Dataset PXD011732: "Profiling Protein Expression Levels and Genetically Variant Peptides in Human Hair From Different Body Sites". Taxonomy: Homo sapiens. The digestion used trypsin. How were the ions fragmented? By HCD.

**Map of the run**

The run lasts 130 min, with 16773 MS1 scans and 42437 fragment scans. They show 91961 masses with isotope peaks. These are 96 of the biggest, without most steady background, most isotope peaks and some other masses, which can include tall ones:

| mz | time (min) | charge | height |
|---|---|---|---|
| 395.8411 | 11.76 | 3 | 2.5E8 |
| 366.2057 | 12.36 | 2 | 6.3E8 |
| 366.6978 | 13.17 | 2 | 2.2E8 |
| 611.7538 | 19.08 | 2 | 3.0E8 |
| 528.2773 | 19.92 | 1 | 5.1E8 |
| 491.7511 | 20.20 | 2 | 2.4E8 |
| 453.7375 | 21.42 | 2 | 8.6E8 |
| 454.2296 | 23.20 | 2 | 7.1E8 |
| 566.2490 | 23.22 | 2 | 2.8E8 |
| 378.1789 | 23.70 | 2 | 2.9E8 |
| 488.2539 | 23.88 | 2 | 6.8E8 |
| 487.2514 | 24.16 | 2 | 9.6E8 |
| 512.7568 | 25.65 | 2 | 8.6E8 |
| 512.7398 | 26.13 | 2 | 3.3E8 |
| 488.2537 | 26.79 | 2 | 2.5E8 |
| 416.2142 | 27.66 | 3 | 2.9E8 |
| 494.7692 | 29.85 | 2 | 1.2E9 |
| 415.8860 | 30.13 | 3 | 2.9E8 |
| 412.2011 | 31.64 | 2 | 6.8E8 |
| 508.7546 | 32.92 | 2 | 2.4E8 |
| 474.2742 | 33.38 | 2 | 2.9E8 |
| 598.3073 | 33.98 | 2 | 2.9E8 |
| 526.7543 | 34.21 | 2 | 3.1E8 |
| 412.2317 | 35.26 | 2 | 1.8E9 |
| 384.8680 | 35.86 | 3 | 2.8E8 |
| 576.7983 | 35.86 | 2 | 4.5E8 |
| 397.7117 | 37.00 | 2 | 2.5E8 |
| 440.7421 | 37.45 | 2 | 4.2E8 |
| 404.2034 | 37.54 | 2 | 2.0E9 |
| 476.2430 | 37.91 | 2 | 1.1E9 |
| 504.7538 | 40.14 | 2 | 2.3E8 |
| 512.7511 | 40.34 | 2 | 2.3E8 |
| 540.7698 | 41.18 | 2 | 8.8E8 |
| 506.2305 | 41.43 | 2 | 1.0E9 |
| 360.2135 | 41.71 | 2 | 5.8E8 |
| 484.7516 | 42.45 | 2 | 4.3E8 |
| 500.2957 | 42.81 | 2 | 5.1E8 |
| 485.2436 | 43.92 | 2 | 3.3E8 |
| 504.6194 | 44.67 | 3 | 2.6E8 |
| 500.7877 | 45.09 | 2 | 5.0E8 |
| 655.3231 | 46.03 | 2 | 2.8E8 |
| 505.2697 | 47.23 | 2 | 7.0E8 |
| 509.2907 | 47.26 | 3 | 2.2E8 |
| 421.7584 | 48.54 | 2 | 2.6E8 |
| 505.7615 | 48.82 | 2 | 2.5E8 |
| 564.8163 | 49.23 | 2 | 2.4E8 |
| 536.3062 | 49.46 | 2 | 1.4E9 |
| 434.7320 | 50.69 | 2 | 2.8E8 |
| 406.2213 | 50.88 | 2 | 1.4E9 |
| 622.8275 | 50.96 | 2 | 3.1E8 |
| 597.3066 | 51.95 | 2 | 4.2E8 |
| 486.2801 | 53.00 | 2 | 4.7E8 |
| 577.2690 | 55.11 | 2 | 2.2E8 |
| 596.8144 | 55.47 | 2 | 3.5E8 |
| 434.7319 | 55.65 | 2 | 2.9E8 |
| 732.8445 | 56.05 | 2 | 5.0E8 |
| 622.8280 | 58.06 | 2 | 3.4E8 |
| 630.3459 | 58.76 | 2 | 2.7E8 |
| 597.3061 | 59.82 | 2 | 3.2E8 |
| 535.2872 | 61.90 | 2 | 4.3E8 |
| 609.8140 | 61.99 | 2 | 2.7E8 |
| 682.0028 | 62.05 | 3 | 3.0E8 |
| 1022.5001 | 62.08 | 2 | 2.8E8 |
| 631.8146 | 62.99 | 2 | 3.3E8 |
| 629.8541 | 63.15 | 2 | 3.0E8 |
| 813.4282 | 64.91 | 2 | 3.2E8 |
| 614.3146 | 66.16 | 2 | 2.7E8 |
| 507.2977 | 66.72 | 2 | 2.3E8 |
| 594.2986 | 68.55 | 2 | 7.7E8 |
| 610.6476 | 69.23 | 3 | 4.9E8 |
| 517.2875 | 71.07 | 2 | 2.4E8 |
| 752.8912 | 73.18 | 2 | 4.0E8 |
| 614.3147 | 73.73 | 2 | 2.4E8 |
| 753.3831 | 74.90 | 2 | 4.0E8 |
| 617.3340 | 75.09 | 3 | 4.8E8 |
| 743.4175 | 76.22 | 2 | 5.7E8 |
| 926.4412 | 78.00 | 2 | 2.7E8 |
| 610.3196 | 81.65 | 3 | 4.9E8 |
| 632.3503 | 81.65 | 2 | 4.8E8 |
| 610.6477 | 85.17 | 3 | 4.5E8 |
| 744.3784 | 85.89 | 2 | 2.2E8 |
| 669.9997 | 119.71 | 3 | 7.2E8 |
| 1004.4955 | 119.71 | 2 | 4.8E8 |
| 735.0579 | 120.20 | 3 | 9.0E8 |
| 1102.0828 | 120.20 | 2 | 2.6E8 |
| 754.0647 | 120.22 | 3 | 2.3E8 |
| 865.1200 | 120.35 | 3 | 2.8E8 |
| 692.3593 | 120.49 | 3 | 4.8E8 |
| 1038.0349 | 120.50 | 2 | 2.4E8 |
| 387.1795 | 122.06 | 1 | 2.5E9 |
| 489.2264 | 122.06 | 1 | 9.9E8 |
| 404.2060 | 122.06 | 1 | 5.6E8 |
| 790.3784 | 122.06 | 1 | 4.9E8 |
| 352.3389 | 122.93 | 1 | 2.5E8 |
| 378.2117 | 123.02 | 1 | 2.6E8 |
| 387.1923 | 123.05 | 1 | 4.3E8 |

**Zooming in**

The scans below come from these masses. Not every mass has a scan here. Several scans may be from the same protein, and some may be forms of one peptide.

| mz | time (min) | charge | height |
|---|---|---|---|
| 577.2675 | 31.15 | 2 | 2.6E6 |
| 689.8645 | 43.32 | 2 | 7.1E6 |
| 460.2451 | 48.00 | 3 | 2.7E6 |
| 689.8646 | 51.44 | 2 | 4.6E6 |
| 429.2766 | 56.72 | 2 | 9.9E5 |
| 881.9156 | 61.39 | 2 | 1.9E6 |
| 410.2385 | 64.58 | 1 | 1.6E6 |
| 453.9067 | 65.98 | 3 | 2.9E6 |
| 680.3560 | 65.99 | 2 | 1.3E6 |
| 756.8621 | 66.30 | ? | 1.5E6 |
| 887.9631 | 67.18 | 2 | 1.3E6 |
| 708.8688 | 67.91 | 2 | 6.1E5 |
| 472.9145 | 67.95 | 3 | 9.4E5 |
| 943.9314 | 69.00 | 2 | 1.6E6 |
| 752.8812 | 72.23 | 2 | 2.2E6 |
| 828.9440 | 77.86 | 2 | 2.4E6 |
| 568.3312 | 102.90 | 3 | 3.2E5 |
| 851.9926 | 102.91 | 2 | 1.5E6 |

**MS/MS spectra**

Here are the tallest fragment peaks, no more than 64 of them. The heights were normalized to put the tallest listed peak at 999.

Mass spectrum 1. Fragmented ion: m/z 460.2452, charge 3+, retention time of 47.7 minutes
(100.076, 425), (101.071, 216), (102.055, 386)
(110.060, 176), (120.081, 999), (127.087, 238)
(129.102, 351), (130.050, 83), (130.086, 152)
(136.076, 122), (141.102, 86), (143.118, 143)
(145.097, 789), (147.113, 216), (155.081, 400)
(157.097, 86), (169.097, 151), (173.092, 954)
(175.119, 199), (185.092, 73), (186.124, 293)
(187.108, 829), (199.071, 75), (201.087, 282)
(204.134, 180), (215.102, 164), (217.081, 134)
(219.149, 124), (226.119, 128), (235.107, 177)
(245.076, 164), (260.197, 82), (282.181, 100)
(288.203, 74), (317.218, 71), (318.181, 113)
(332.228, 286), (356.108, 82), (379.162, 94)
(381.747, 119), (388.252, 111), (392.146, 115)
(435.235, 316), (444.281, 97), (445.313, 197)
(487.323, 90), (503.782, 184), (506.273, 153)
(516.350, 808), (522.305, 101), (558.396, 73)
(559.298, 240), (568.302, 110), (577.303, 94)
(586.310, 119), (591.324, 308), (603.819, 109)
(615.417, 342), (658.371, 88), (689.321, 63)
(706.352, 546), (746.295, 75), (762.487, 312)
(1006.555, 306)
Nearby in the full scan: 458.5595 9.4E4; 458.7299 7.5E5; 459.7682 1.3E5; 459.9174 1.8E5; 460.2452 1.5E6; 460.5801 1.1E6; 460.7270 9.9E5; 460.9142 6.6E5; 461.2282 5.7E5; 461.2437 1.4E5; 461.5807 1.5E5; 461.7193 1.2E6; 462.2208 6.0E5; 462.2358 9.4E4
Annotated peaks: 147.113 y1, 317.218 y2, 1006.555 y8, 503.782 y8^2, 568.302 y9^2, 603.819 y10^2, 173.092 b2, 129.102 y1-H2O, 130.086 y1-NH3, 559.298 y9-H2O^2, 155.081 b2-H2O, 226.119 b3-H2O, 145.097 a2, 102.055 E immonium, 120.081 F immonium, 143.118 K(ac) immonium
Best hit: TAAENDFVTLK[+42.0106]K
Confidence in the match: outside chance, 30%
Source protein: Keratin, type II cytoskeletal 2 epidermal (KRT2, P35908) (or a close relative), if the peptide is right

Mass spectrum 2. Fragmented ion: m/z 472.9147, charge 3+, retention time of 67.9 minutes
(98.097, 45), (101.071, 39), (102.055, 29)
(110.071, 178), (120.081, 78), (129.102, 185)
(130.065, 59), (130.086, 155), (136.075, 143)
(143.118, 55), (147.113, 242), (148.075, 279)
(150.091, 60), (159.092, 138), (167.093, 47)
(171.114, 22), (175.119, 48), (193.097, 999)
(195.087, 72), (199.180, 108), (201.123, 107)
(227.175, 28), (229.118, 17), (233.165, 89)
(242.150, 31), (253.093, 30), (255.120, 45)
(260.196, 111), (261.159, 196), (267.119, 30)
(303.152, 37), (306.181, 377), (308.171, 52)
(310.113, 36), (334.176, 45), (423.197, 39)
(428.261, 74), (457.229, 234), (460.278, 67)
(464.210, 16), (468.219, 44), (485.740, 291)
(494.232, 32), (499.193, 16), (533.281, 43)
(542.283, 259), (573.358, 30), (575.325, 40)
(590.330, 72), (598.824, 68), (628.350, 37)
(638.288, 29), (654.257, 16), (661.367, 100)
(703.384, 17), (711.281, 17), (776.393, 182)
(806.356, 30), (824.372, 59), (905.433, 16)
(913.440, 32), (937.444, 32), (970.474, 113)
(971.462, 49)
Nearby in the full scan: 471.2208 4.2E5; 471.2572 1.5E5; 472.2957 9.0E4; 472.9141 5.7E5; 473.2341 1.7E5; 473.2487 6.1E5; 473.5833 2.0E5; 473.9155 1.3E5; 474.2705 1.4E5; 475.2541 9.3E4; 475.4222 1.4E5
Annotated peaks: 147.113 y1, 260.196 y2, 590.330 y5, 661.367 y6, 776.393 y7, 457.229 y8^2, 970.474 y9, 485.740 y9^2, 542.283 y10^2, 598.824 y11^2, 334.176 b2, 971.462 b9, 129.102 y1-H2O, 130.086 y1-NH3, 533.281 y10-H2O^2, 193.097 a1, 306.181 a2, 143.118 internal IG-CO, 167.093 internal GH-CO, 171.114 internal IG, 195.087 internal GH, 199.180 internal II-CO, 227.175 internal II, 253.093 internal HD, 308.171 internal IGH, 310.113 internal GHD, 423.197 internal IGHD, 110.071 H immonium, 136.075 Y immonium, 159.092 W immonium
Best hit: [+57.0215]-YIIGHDAGSWLK
Confidence in the match: probable, 85%
Source protein: Desmoglein-4 (DSG4, Q86SJ6)

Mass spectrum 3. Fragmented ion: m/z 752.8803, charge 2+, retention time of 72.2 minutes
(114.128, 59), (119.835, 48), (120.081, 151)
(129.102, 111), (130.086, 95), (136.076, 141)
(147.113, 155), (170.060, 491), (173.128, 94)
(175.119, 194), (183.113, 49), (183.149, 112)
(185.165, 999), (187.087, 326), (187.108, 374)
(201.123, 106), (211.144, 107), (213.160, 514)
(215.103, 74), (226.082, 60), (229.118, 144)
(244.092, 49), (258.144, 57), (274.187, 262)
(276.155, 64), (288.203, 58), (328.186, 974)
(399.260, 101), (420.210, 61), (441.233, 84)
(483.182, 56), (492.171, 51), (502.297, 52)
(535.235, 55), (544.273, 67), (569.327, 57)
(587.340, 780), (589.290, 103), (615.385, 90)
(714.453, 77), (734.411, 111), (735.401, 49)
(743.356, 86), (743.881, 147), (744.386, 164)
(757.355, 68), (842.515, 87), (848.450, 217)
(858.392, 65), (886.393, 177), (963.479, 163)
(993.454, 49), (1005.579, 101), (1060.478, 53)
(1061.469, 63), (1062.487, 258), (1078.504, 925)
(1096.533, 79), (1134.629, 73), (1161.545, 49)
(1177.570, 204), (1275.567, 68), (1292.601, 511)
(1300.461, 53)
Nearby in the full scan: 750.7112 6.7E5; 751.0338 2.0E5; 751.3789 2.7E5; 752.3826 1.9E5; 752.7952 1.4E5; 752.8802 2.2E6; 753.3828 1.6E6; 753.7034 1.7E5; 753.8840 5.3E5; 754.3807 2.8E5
Annotated peaks: 147.113 y1, 276.155 y2, 587.340 y5, 734.411 y6, 848.450 y7, 963.479 y8, 1078.504 y9, 1177.570 y10, 589.290 y10^2, 1292.601 y11, 213.160 b2, 328.186 b3, 129.102 y1-H2O, 130.086 y1-NH3, 258.144 y2-H2O, 569.327 y5-H2O, 1061.469 y9-NH3, 1275.567 y11-NH3, 185.165 a2, 743.881 prec-H2O^2, 187.108 internal DV-CO, 201.123 internal LD-CO, 215.103 internal DV, 229.118 internal LD, 441.233 internal PTLE, 492.171 internal N[+0.9840]DNF, 120.081 F immonium, 744.386 prec-H2O^2 M+1
Best hit: VLDVN[+0.9840]DNFPTLEK
Confidence in the match: secure, 99%
Source protein: Desmoglein-4 (DSG4, Q86SJ6)

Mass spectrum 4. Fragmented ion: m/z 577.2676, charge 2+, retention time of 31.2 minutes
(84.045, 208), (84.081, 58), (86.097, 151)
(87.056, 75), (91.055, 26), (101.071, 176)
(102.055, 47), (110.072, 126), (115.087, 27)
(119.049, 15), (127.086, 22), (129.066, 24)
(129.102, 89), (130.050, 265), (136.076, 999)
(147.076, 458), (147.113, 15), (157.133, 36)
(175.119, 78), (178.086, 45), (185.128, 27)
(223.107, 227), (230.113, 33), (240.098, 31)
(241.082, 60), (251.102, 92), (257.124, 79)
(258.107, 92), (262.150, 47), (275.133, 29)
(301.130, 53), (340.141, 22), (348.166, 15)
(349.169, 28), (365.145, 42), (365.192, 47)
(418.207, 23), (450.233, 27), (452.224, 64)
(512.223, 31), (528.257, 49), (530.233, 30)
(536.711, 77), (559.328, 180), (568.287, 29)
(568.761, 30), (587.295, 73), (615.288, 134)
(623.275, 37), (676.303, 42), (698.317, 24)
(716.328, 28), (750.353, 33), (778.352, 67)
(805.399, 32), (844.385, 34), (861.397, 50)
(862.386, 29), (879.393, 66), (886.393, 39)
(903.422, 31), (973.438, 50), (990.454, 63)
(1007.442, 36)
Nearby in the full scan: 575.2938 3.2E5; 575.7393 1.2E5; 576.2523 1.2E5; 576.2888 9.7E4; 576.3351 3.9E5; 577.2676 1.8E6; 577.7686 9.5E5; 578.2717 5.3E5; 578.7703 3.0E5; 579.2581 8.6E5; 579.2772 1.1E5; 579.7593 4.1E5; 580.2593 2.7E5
Annotated peaks: 147.076 y1, 275.133 y2, 676.303 y5, 903.422 y7, 452.224 y7^2, 990.454 y8, 251.102 b2, 365.145 b3, 615.288 b5, 778.352 b6, 879.393 b7, 1007.442 b8, 129.066 y1-H2O, 130.050 y1-NH3, 257.124 y2-H2O, 258.107 y2-NH3, 886.393 y7-NH3, 973.438 y8-NH3, 861.397 b7-H2O, 862.386 b7-NH3, 223.107 a2, 587.295 a5, 750.353 a6, 568.761 prec-NH3^2, 230.113 internal TQ, 301.130 internal HY, 365.192 internal NIH, 528.257 internal NIHY, 530.233 internal HYTQ, 84.045 Q-NH3 immonium, 86.097 L/I immonium, 87.056 N immonium, 101.071 Q immonium, 110.072 H immonium, 136.076 Y immonium
Best hit: YSNIHYTQQ
Confidence in the match: secure, 99%
Source protein: Desmoglein-4 (DSG4, Q86SJ6)

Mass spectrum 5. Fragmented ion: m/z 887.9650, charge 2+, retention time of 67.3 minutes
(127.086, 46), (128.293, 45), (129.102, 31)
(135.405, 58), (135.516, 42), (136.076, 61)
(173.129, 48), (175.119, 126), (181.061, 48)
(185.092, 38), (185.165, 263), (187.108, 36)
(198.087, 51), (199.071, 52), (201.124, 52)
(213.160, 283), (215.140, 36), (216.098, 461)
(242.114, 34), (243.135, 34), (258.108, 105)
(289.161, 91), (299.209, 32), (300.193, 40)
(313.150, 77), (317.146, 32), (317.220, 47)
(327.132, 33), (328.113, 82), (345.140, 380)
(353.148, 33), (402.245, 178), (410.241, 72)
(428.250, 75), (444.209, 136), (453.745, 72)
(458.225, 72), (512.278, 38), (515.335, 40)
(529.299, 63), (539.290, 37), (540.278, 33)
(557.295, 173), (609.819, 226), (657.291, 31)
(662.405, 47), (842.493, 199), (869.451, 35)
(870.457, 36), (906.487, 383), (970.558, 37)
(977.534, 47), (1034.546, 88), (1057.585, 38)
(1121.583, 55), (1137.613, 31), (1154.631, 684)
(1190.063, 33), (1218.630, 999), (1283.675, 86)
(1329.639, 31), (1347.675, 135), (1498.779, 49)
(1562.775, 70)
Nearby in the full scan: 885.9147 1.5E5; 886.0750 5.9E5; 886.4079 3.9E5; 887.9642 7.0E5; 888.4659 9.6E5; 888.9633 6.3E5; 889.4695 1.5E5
Annotated peaks: 175.119 y1, 289.161 y2, 402.245 y3, 515.335 y4, 662.405 y5, 906.487 y7, 977.534 y8, 1034.546 y9, 1121.583 y10, 1218.630 y11, 609.819 y11^2, 1347.675 y12, 1562.775 y14, 213.160 b2, 300.193 b3, 428.250 b4, 557.295 b5, 869.451 b9, 842.493 y7-CH4SO, 1057.585 y10-CH4SO, 1154.631 y11-CH4SO, 1283.675 y12-CH4SO, 410.241 b4-H2O, 539.290 b5-H2O, 185.165 a2, 529.299 a5, 185.092 internal PS, 187.108 internal VS, 198.087 internal SQ-H2O, 216.098 internal SQ, 242.114 internal PSG, 258.108 internal QE, 313.150 internal PSGA, 327.132 internal SQE-H2O, 345.140 internal SQE, 444.209 internal VSQE, 870.457 b9 M+1
Best hit: IVSQEPSGAPM[+15.9949]FILNR
Confidence in the match: secure, 98%
Source protein: Desmoglein-4 (DSG4, Q86SJ6)

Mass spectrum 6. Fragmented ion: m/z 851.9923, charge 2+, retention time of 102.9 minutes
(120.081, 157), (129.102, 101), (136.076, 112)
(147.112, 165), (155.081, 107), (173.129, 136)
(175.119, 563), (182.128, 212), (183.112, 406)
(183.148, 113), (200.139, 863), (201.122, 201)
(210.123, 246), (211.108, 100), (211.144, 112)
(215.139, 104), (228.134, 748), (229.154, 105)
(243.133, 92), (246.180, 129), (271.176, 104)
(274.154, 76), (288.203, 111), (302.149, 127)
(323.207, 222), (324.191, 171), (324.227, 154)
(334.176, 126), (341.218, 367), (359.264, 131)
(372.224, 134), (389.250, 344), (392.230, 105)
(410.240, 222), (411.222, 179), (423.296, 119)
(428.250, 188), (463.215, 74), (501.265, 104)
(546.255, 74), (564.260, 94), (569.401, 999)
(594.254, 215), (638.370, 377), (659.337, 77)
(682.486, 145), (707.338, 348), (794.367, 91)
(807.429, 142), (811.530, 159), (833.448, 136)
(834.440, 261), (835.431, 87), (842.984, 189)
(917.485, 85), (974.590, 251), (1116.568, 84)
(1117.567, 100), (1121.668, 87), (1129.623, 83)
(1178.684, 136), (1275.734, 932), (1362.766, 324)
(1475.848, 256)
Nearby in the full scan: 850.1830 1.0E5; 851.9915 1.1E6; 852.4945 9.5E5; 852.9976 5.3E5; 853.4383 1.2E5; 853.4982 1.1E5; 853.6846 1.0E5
Annotated peaks: 147.112 y1, 246.180 y2, 359.264 y3, 569.401 y5, 682.486 y6, 811.530 y7, 974.590 y8, 1121.668 y9, 1178.684 y10, 1275.734 y11, 638.370 y11^2, 1362.766 y12, 1475.848 y13, 228.134 b2, 341.218 b3, 428.250 b4, 129.102 y1-H2O, 229.154 y2-NH3, 210.123 b2-H2O, 211.108 b2-NH3, 323.207 b3-H2O, 324.191 b3-NH3, 410.240 b4-H2O, 411.222 b4-NH3, 1116.568 b10-H2O, 200.139 a2, 842.984 prec-H2O^2, 155.081 internal PG, 173.129 internal LS-CO, 183.112 internal LS-H2O, 183.148 internal IP-CO, 201.122 internal LS, 211.144 internal IP, 215.139 internal EI-CO, 243.133 internal EI, 302.149 internal PGF, 324.227 internal IPI, 423.296 internal PILV, 594.254 internal PGFYE, 707.338 internal PGFYEI, 120.081 F immonium, 136.076 Y immonium, 1117.567 b10-H2O M+1
Best hit: QVLSPGFYEIPILVK
Confidence in the match: secure, 99%
Source protein: Desmoglein-4 (DSG4, Q86SJ6)

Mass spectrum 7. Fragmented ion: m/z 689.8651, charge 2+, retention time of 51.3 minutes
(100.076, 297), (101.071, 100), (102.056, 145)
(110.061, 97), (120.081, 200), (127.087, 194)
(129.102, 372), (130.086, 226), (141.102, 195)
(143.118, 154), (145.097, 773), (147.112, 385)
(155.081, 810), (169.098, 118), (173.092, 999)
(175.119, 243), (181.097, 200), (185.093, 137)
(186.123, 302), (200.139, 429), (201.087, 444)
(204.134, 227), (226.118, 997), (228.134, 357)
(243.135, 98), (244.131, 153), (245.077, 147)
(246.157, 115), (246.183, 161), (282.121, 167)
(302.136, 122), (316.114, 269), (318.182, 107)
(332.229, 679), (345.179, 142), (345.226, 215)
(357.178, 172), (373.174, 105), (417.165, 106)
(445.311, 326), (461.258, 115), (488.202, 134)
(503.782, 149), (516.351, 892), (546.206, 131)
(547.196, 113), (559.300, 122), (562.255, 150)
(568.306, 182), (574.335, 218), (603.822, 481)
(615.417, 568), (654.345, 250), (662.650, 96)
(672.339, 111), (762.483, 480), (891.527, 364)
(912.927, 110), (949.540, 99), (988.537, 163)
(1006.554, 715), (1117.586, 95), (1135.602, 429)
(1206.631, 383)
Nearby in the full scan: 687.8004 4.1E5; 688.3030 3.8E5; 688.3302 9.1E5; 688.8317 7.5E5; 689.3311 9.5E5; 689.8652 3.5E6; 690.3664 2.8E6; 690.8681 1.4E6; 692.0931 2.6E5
Annotated peaks: no assignments
Best hit: none found

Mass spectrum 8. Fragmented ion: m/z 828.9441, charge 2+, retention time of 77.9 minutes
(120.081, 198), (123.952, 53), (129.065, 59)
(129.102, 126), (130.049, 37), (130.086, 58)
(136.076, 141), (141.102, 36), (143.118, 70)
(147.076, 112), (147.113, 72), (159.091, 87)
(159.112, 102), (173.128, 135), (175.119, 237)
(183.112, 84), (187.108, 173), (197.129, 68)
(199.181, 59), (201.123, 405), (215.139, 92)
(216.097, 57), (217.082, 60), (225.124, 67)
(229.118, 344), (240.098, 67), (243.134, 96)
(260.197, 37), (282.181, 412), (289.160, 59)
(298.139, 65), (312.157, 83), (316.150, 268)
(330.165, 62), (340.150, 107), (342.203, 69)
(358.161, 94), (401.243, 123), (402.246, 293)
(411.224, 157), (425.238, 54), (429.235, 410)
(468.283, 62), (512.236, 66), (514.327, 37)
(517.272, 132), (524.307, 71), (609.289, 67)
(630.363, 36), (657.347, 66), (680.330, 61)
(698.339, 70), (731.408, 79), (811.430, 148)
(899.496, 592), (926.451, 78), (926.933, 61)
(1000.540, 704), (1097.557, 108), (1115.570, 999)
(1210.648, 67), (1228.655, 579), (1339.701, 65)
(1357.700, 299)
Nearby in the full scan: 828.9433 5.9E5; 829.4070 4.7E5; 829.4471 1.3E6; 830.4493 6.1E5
Annotated peaks: 175.119 y1, 289.160 y2, 402.246 y3, 517.272 y4, 630.363 y5, 731.408 y6, 899.496 y8, 1000.540 y9, 1115.570 y10, 1228.655 y11, 1357.700 y12, 201.123 b2, 429.235 b4, 657.347 b6, 1097.557 y10-H2O, 1210.648 y11-H2O, 1339.701 y12-H2O, 183.112 b2-H2O, 282.181 b3-H2O, 411.224 b4-H2O, 524.307 b5-H2O, 811.430 b8-H2O, 173.128 a2, 401.243 a4, 159.112 internal SV-CO, 187.108 internal SV, 197.129 internal TL-H2O, 215.139 internal TL, 217.082 internal DT, 225.124 internal EL-H2O, 229.118 internal VE, 243.134 internal EL, 298.139 internal SVE-H2O, 312.157 internal LDT-H2O, 316.150 internal SVE, 330.165 internal LDT, 340.150 internal ELD-H2O, 342.203 internal VEL, 358.161 internal ELD
Best hit: LSVELDTAPTLDLNR
Confidence in the match: secure, 99%
Source protein: Keratin, type I cytoskeletal 40 (KRT40, Q6A162) (or a close relative)

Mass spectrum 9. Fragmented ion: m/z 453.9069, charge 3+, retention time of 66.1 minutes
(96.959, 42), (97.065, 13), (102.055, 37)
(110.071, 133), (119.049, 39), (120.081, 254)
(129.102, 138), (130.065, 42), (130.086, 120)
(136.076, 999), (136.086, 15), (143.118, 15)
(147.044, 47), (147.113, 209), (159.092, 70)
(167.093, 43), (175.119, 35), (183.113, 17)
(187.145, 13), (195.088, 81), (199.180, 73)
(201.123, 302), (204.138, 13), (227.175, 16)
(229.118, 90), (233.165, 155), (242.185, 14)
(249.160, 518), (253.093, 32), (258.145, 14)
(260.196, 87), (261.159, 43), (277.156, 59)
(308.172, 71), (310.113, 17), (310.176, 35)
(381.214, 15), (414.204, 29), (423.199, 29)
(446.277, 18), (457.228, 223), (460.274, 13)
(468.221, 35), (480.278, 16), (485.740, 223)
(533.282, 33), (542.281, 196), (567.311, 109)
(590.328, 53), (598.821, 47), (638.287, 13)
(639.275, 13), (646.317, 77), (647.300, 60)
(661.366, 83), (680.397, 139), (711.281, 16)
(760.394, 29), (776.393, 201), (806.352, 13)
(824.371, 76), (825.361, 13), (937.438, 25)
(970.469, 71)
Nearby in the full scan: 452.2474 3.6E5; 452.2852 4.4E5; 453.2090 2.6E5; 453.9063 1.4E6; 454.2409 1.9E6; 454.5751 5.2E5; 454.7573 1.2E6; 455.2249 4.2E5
Relative to scan 2, the neutral mass is about 57.02 Da lighter. Shared peaks include that scan's y5, y6, y7, y8^2, y9, y9^2, y10^2 and y11^2. Shifted by that mass: that scan's b2 to 277.156.
Annotated peaks: 147.113 y1, 260.196 y2, 446.277 y3, 590.328 y5, 661.366 y6, 776.393 y7, 457.228 y8^2, 970.469 y9, 485.740 y9^2, 542.281 y10^2, 598.821 y11^2, 277.156 b2, 414.204 b8^2, 129.102 y1-H2O, 130.086 y1-NH3, 242.185 y2-H2O, 533.282 y10-H2O^2, 249.160 a2, 167.093 internal GH-CO, 195.088 internal GH, 199.180 internal II-CO, 227.175 internal II, 253.093 internal HD, 308.172 internal IGH, 310.113 internal GHD, 423.199 internal IGHD, 110.071 H immonium, 136.076 Y immonium, 159.092 W immonium
Best hit: YIIGHDAGSWLK
Confidence in the match: secure, 99%
Source protein: Desmoglein-4 (DSG4, Q86SJ6)

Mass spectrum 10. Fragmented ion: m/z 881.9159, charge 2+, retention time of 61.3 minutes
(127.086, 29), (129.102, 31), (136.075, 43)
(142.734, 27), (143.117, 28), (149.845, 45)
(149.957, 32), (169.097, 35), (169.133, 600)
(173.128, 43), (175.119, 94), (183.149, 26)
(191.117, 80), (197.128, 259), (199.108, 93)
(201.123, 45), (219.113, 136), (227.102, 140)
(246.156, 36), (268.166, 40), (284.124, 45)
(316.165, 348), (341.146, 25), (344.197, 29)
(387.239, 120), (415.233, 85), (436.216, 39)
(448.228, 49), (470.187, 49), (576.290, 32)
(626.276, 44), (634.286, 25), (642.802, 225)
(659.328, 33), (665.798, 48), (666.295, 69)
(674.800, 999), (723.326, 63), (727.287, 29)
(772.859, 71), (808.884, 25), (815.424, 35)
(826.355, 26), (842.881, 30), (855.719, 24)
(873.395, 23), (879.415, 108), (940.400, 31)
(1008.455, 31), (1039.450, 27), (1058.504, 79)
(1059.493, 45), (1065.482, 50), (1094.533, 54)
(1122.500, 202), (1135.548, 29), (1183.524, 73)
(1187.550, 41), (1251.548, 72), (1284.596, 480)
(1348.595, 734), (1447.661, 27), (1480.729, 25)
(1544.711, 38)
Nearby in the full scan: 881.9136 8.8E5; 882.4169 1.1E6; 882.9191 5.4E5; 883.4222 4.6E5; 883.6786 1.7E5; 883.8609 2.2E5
Annotated peaks: 175.119 y1, 448.228 y3, 576.290 y4, 723.326 y5, 879.415 y7, 1008.455 y8, 1065.482 y9, 1122.500 y10, 1251.548 y11, 626.276 y11^2, 1348.595 y12, 674.800 y12^2, 1447.661 y13, 1544.711 y14, 772.859 y14^2, 219.113 b2, 316.165 b3, 415.233 b4, 1187.550 b12, 659.328 y5-CH4SO, 1058.504 y10-CH4SO, 1284.596 y12-CH4SO, 642.802 y12-CH4SO^2, 665.798 y12-H2O^2, 666.295 y12-NH3^2, 191.117 a2, 387.239 a4, 873.395 prec-NH3^2, 169.097 internal AP, 169.133 internal PV-CO, 197.128 internal PV, 199.108 internal PE-CO, 227.102 internal PE, 268.166 internal APV, 284.124 internal PEG, 341.146 internal PEGG, 470.187 internal PEGGE
Best hit: FAPVPEGGEGVM[+15.9949]QSWR
Confidence in the match: secure, 99%
Source protein: Desmoglein-4 (DSG4, Q86SJ6)

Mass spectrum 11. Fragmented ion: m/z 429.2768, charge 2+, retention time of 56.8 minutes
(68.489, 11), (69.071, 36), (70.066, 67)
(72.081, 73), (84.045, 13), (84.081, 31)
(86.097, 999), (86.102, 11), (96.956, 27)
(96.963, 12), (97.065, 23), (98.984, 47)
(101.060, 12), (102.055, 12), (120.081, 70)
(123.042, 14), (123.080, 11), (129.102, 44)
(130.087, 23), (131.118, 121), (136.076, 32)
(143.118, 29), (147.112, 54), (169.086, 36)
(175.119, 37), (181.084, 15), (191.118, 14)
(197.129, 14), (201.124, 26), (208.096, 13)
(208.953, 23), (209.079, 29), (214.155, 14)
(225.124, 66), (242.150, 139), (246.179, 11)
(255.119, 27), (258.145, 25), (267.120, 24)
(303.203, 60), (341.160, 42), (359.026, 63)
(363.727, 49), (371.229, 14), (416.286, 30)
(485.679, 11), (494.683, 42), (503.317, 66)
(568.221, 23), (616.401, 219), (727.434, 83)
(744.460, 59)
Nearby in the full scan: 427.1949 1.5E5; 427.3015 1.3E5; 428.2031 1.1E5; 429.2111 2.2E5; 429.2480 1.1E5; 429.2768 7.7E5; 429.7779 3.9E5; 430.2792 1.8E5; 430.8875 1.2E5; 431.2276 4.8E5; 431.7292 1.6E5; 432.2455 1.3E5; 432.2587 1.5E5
Annotated peaks: 147.112 y1, 246.179 y2, 303.203 y3, 416.286 y4, 503.317 y5, 616.401 y6, 744.460 y7, 242.150 b2, 129.102 y1-H2O, 130.087 y1-NH3, 727.434 y7-NH3, 363.727 y7-H2O^2, 225.124 b2-NH3, 214.155 a2, 201.124 internal LS, 258.145 internal SIG, 371.229 internal LSIG, 72.081 V immonium, 84.045 Q-NH3 immonium, 84.081 K-NH3 immonium, 86.097 L/I immonium
Best hit: IQLSIGVK
Confidence in the match: secure, 99%
Source protein: Desmoglein-4 (DSG4, Q86SJ6)

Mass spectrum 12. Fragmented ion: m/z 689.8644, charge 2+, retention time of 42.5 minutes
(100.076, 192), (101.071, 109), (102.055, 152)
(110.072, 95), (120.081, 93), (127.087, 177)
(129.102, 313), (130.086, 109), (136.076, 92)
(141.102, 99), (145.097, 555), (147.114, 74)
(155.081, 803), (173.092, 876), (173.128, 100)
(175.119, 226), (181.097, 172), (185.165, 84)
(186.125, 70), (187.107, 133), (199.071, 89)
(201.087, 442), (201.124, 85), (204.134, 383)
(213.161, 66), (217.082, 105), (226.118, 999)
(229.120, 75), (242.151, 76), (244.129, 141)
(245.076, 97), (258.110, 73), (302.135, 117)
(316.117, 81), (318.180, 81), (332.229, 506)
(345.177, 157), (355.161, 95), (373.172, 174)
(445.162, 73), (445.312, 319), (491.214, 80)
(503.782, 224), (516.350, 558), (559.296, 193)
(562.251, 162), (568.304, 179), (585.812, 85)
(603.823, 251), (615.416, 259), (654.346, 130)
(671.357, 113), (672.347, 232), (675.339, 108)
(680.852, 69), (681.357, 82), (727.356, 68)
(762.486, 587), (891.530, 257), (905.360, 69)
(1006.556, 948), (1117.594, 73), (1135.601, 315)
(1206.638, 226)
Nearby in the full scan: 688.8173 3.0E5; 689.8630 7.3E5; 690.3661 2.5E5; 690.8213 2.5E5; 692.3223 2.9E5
Annotated peaks: no assignments
Best hit: none found

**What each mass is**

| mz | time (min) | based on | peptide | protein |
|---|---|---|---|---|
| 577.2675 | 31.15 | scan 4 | YSNIHYTQQ | DSG4 |
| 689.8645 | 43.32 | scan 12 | no label | - |
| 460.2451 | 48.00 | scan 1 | TAAENDFVTLK[+42.0106]K (only a guess) | KRT2 (or a close relative), if the peptide is right |
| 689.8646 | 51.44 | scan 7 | no label | - |
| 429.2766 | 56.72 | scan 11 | IQLSIGVK | DSG4 |
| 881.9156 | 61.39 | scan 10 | FAPVPEGGEGVM[+15.9949]QSWR | DSG4 |
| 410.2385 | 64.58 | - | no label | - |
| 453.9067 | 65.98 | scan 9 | YIIGHDAGSWLK | DSG4 |
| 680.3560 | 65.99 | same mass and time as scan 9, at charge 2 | YIIGHDAGSWLK | DSG4 |
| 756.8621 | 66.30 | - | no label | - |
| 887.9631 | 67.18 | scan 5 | IVSQEPSGAPM[+15.9949]FILNR | DSG4 |
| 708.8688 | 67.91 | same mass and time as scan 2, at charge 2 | [+57.0215]-YIIGHDAGSWLK | DSG4 |
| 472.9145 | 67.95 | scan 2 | [+57.0215]-YIIGHDAGSWLK | DSG4 |
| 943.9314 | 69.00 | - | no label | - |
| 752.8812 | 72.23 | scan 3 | VLDVN[+0.9840]DNFPTLEK | DSG4 |
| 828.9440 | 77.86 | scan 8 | LSVELDTAPTLDLNR | KRT40 (or a close relative) |
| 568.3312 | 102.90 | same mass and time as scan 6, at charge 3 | QVLSPGFYEIPILVK | DSG4 |
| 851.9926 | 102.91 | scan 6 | QVLSPGFYEIPILVK | DSG4 |

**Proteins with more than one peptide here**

- Scans 2, 3, 4, 5, 6, 9, 10 and 11: 7 peptides of Desmoglein-4 (DSG4, Q86SJ6). These scans cover residues 198-213, 259-271, 345-352, 427-438, 555-569, 667-682 and 1032-1040 of its 1040 residues.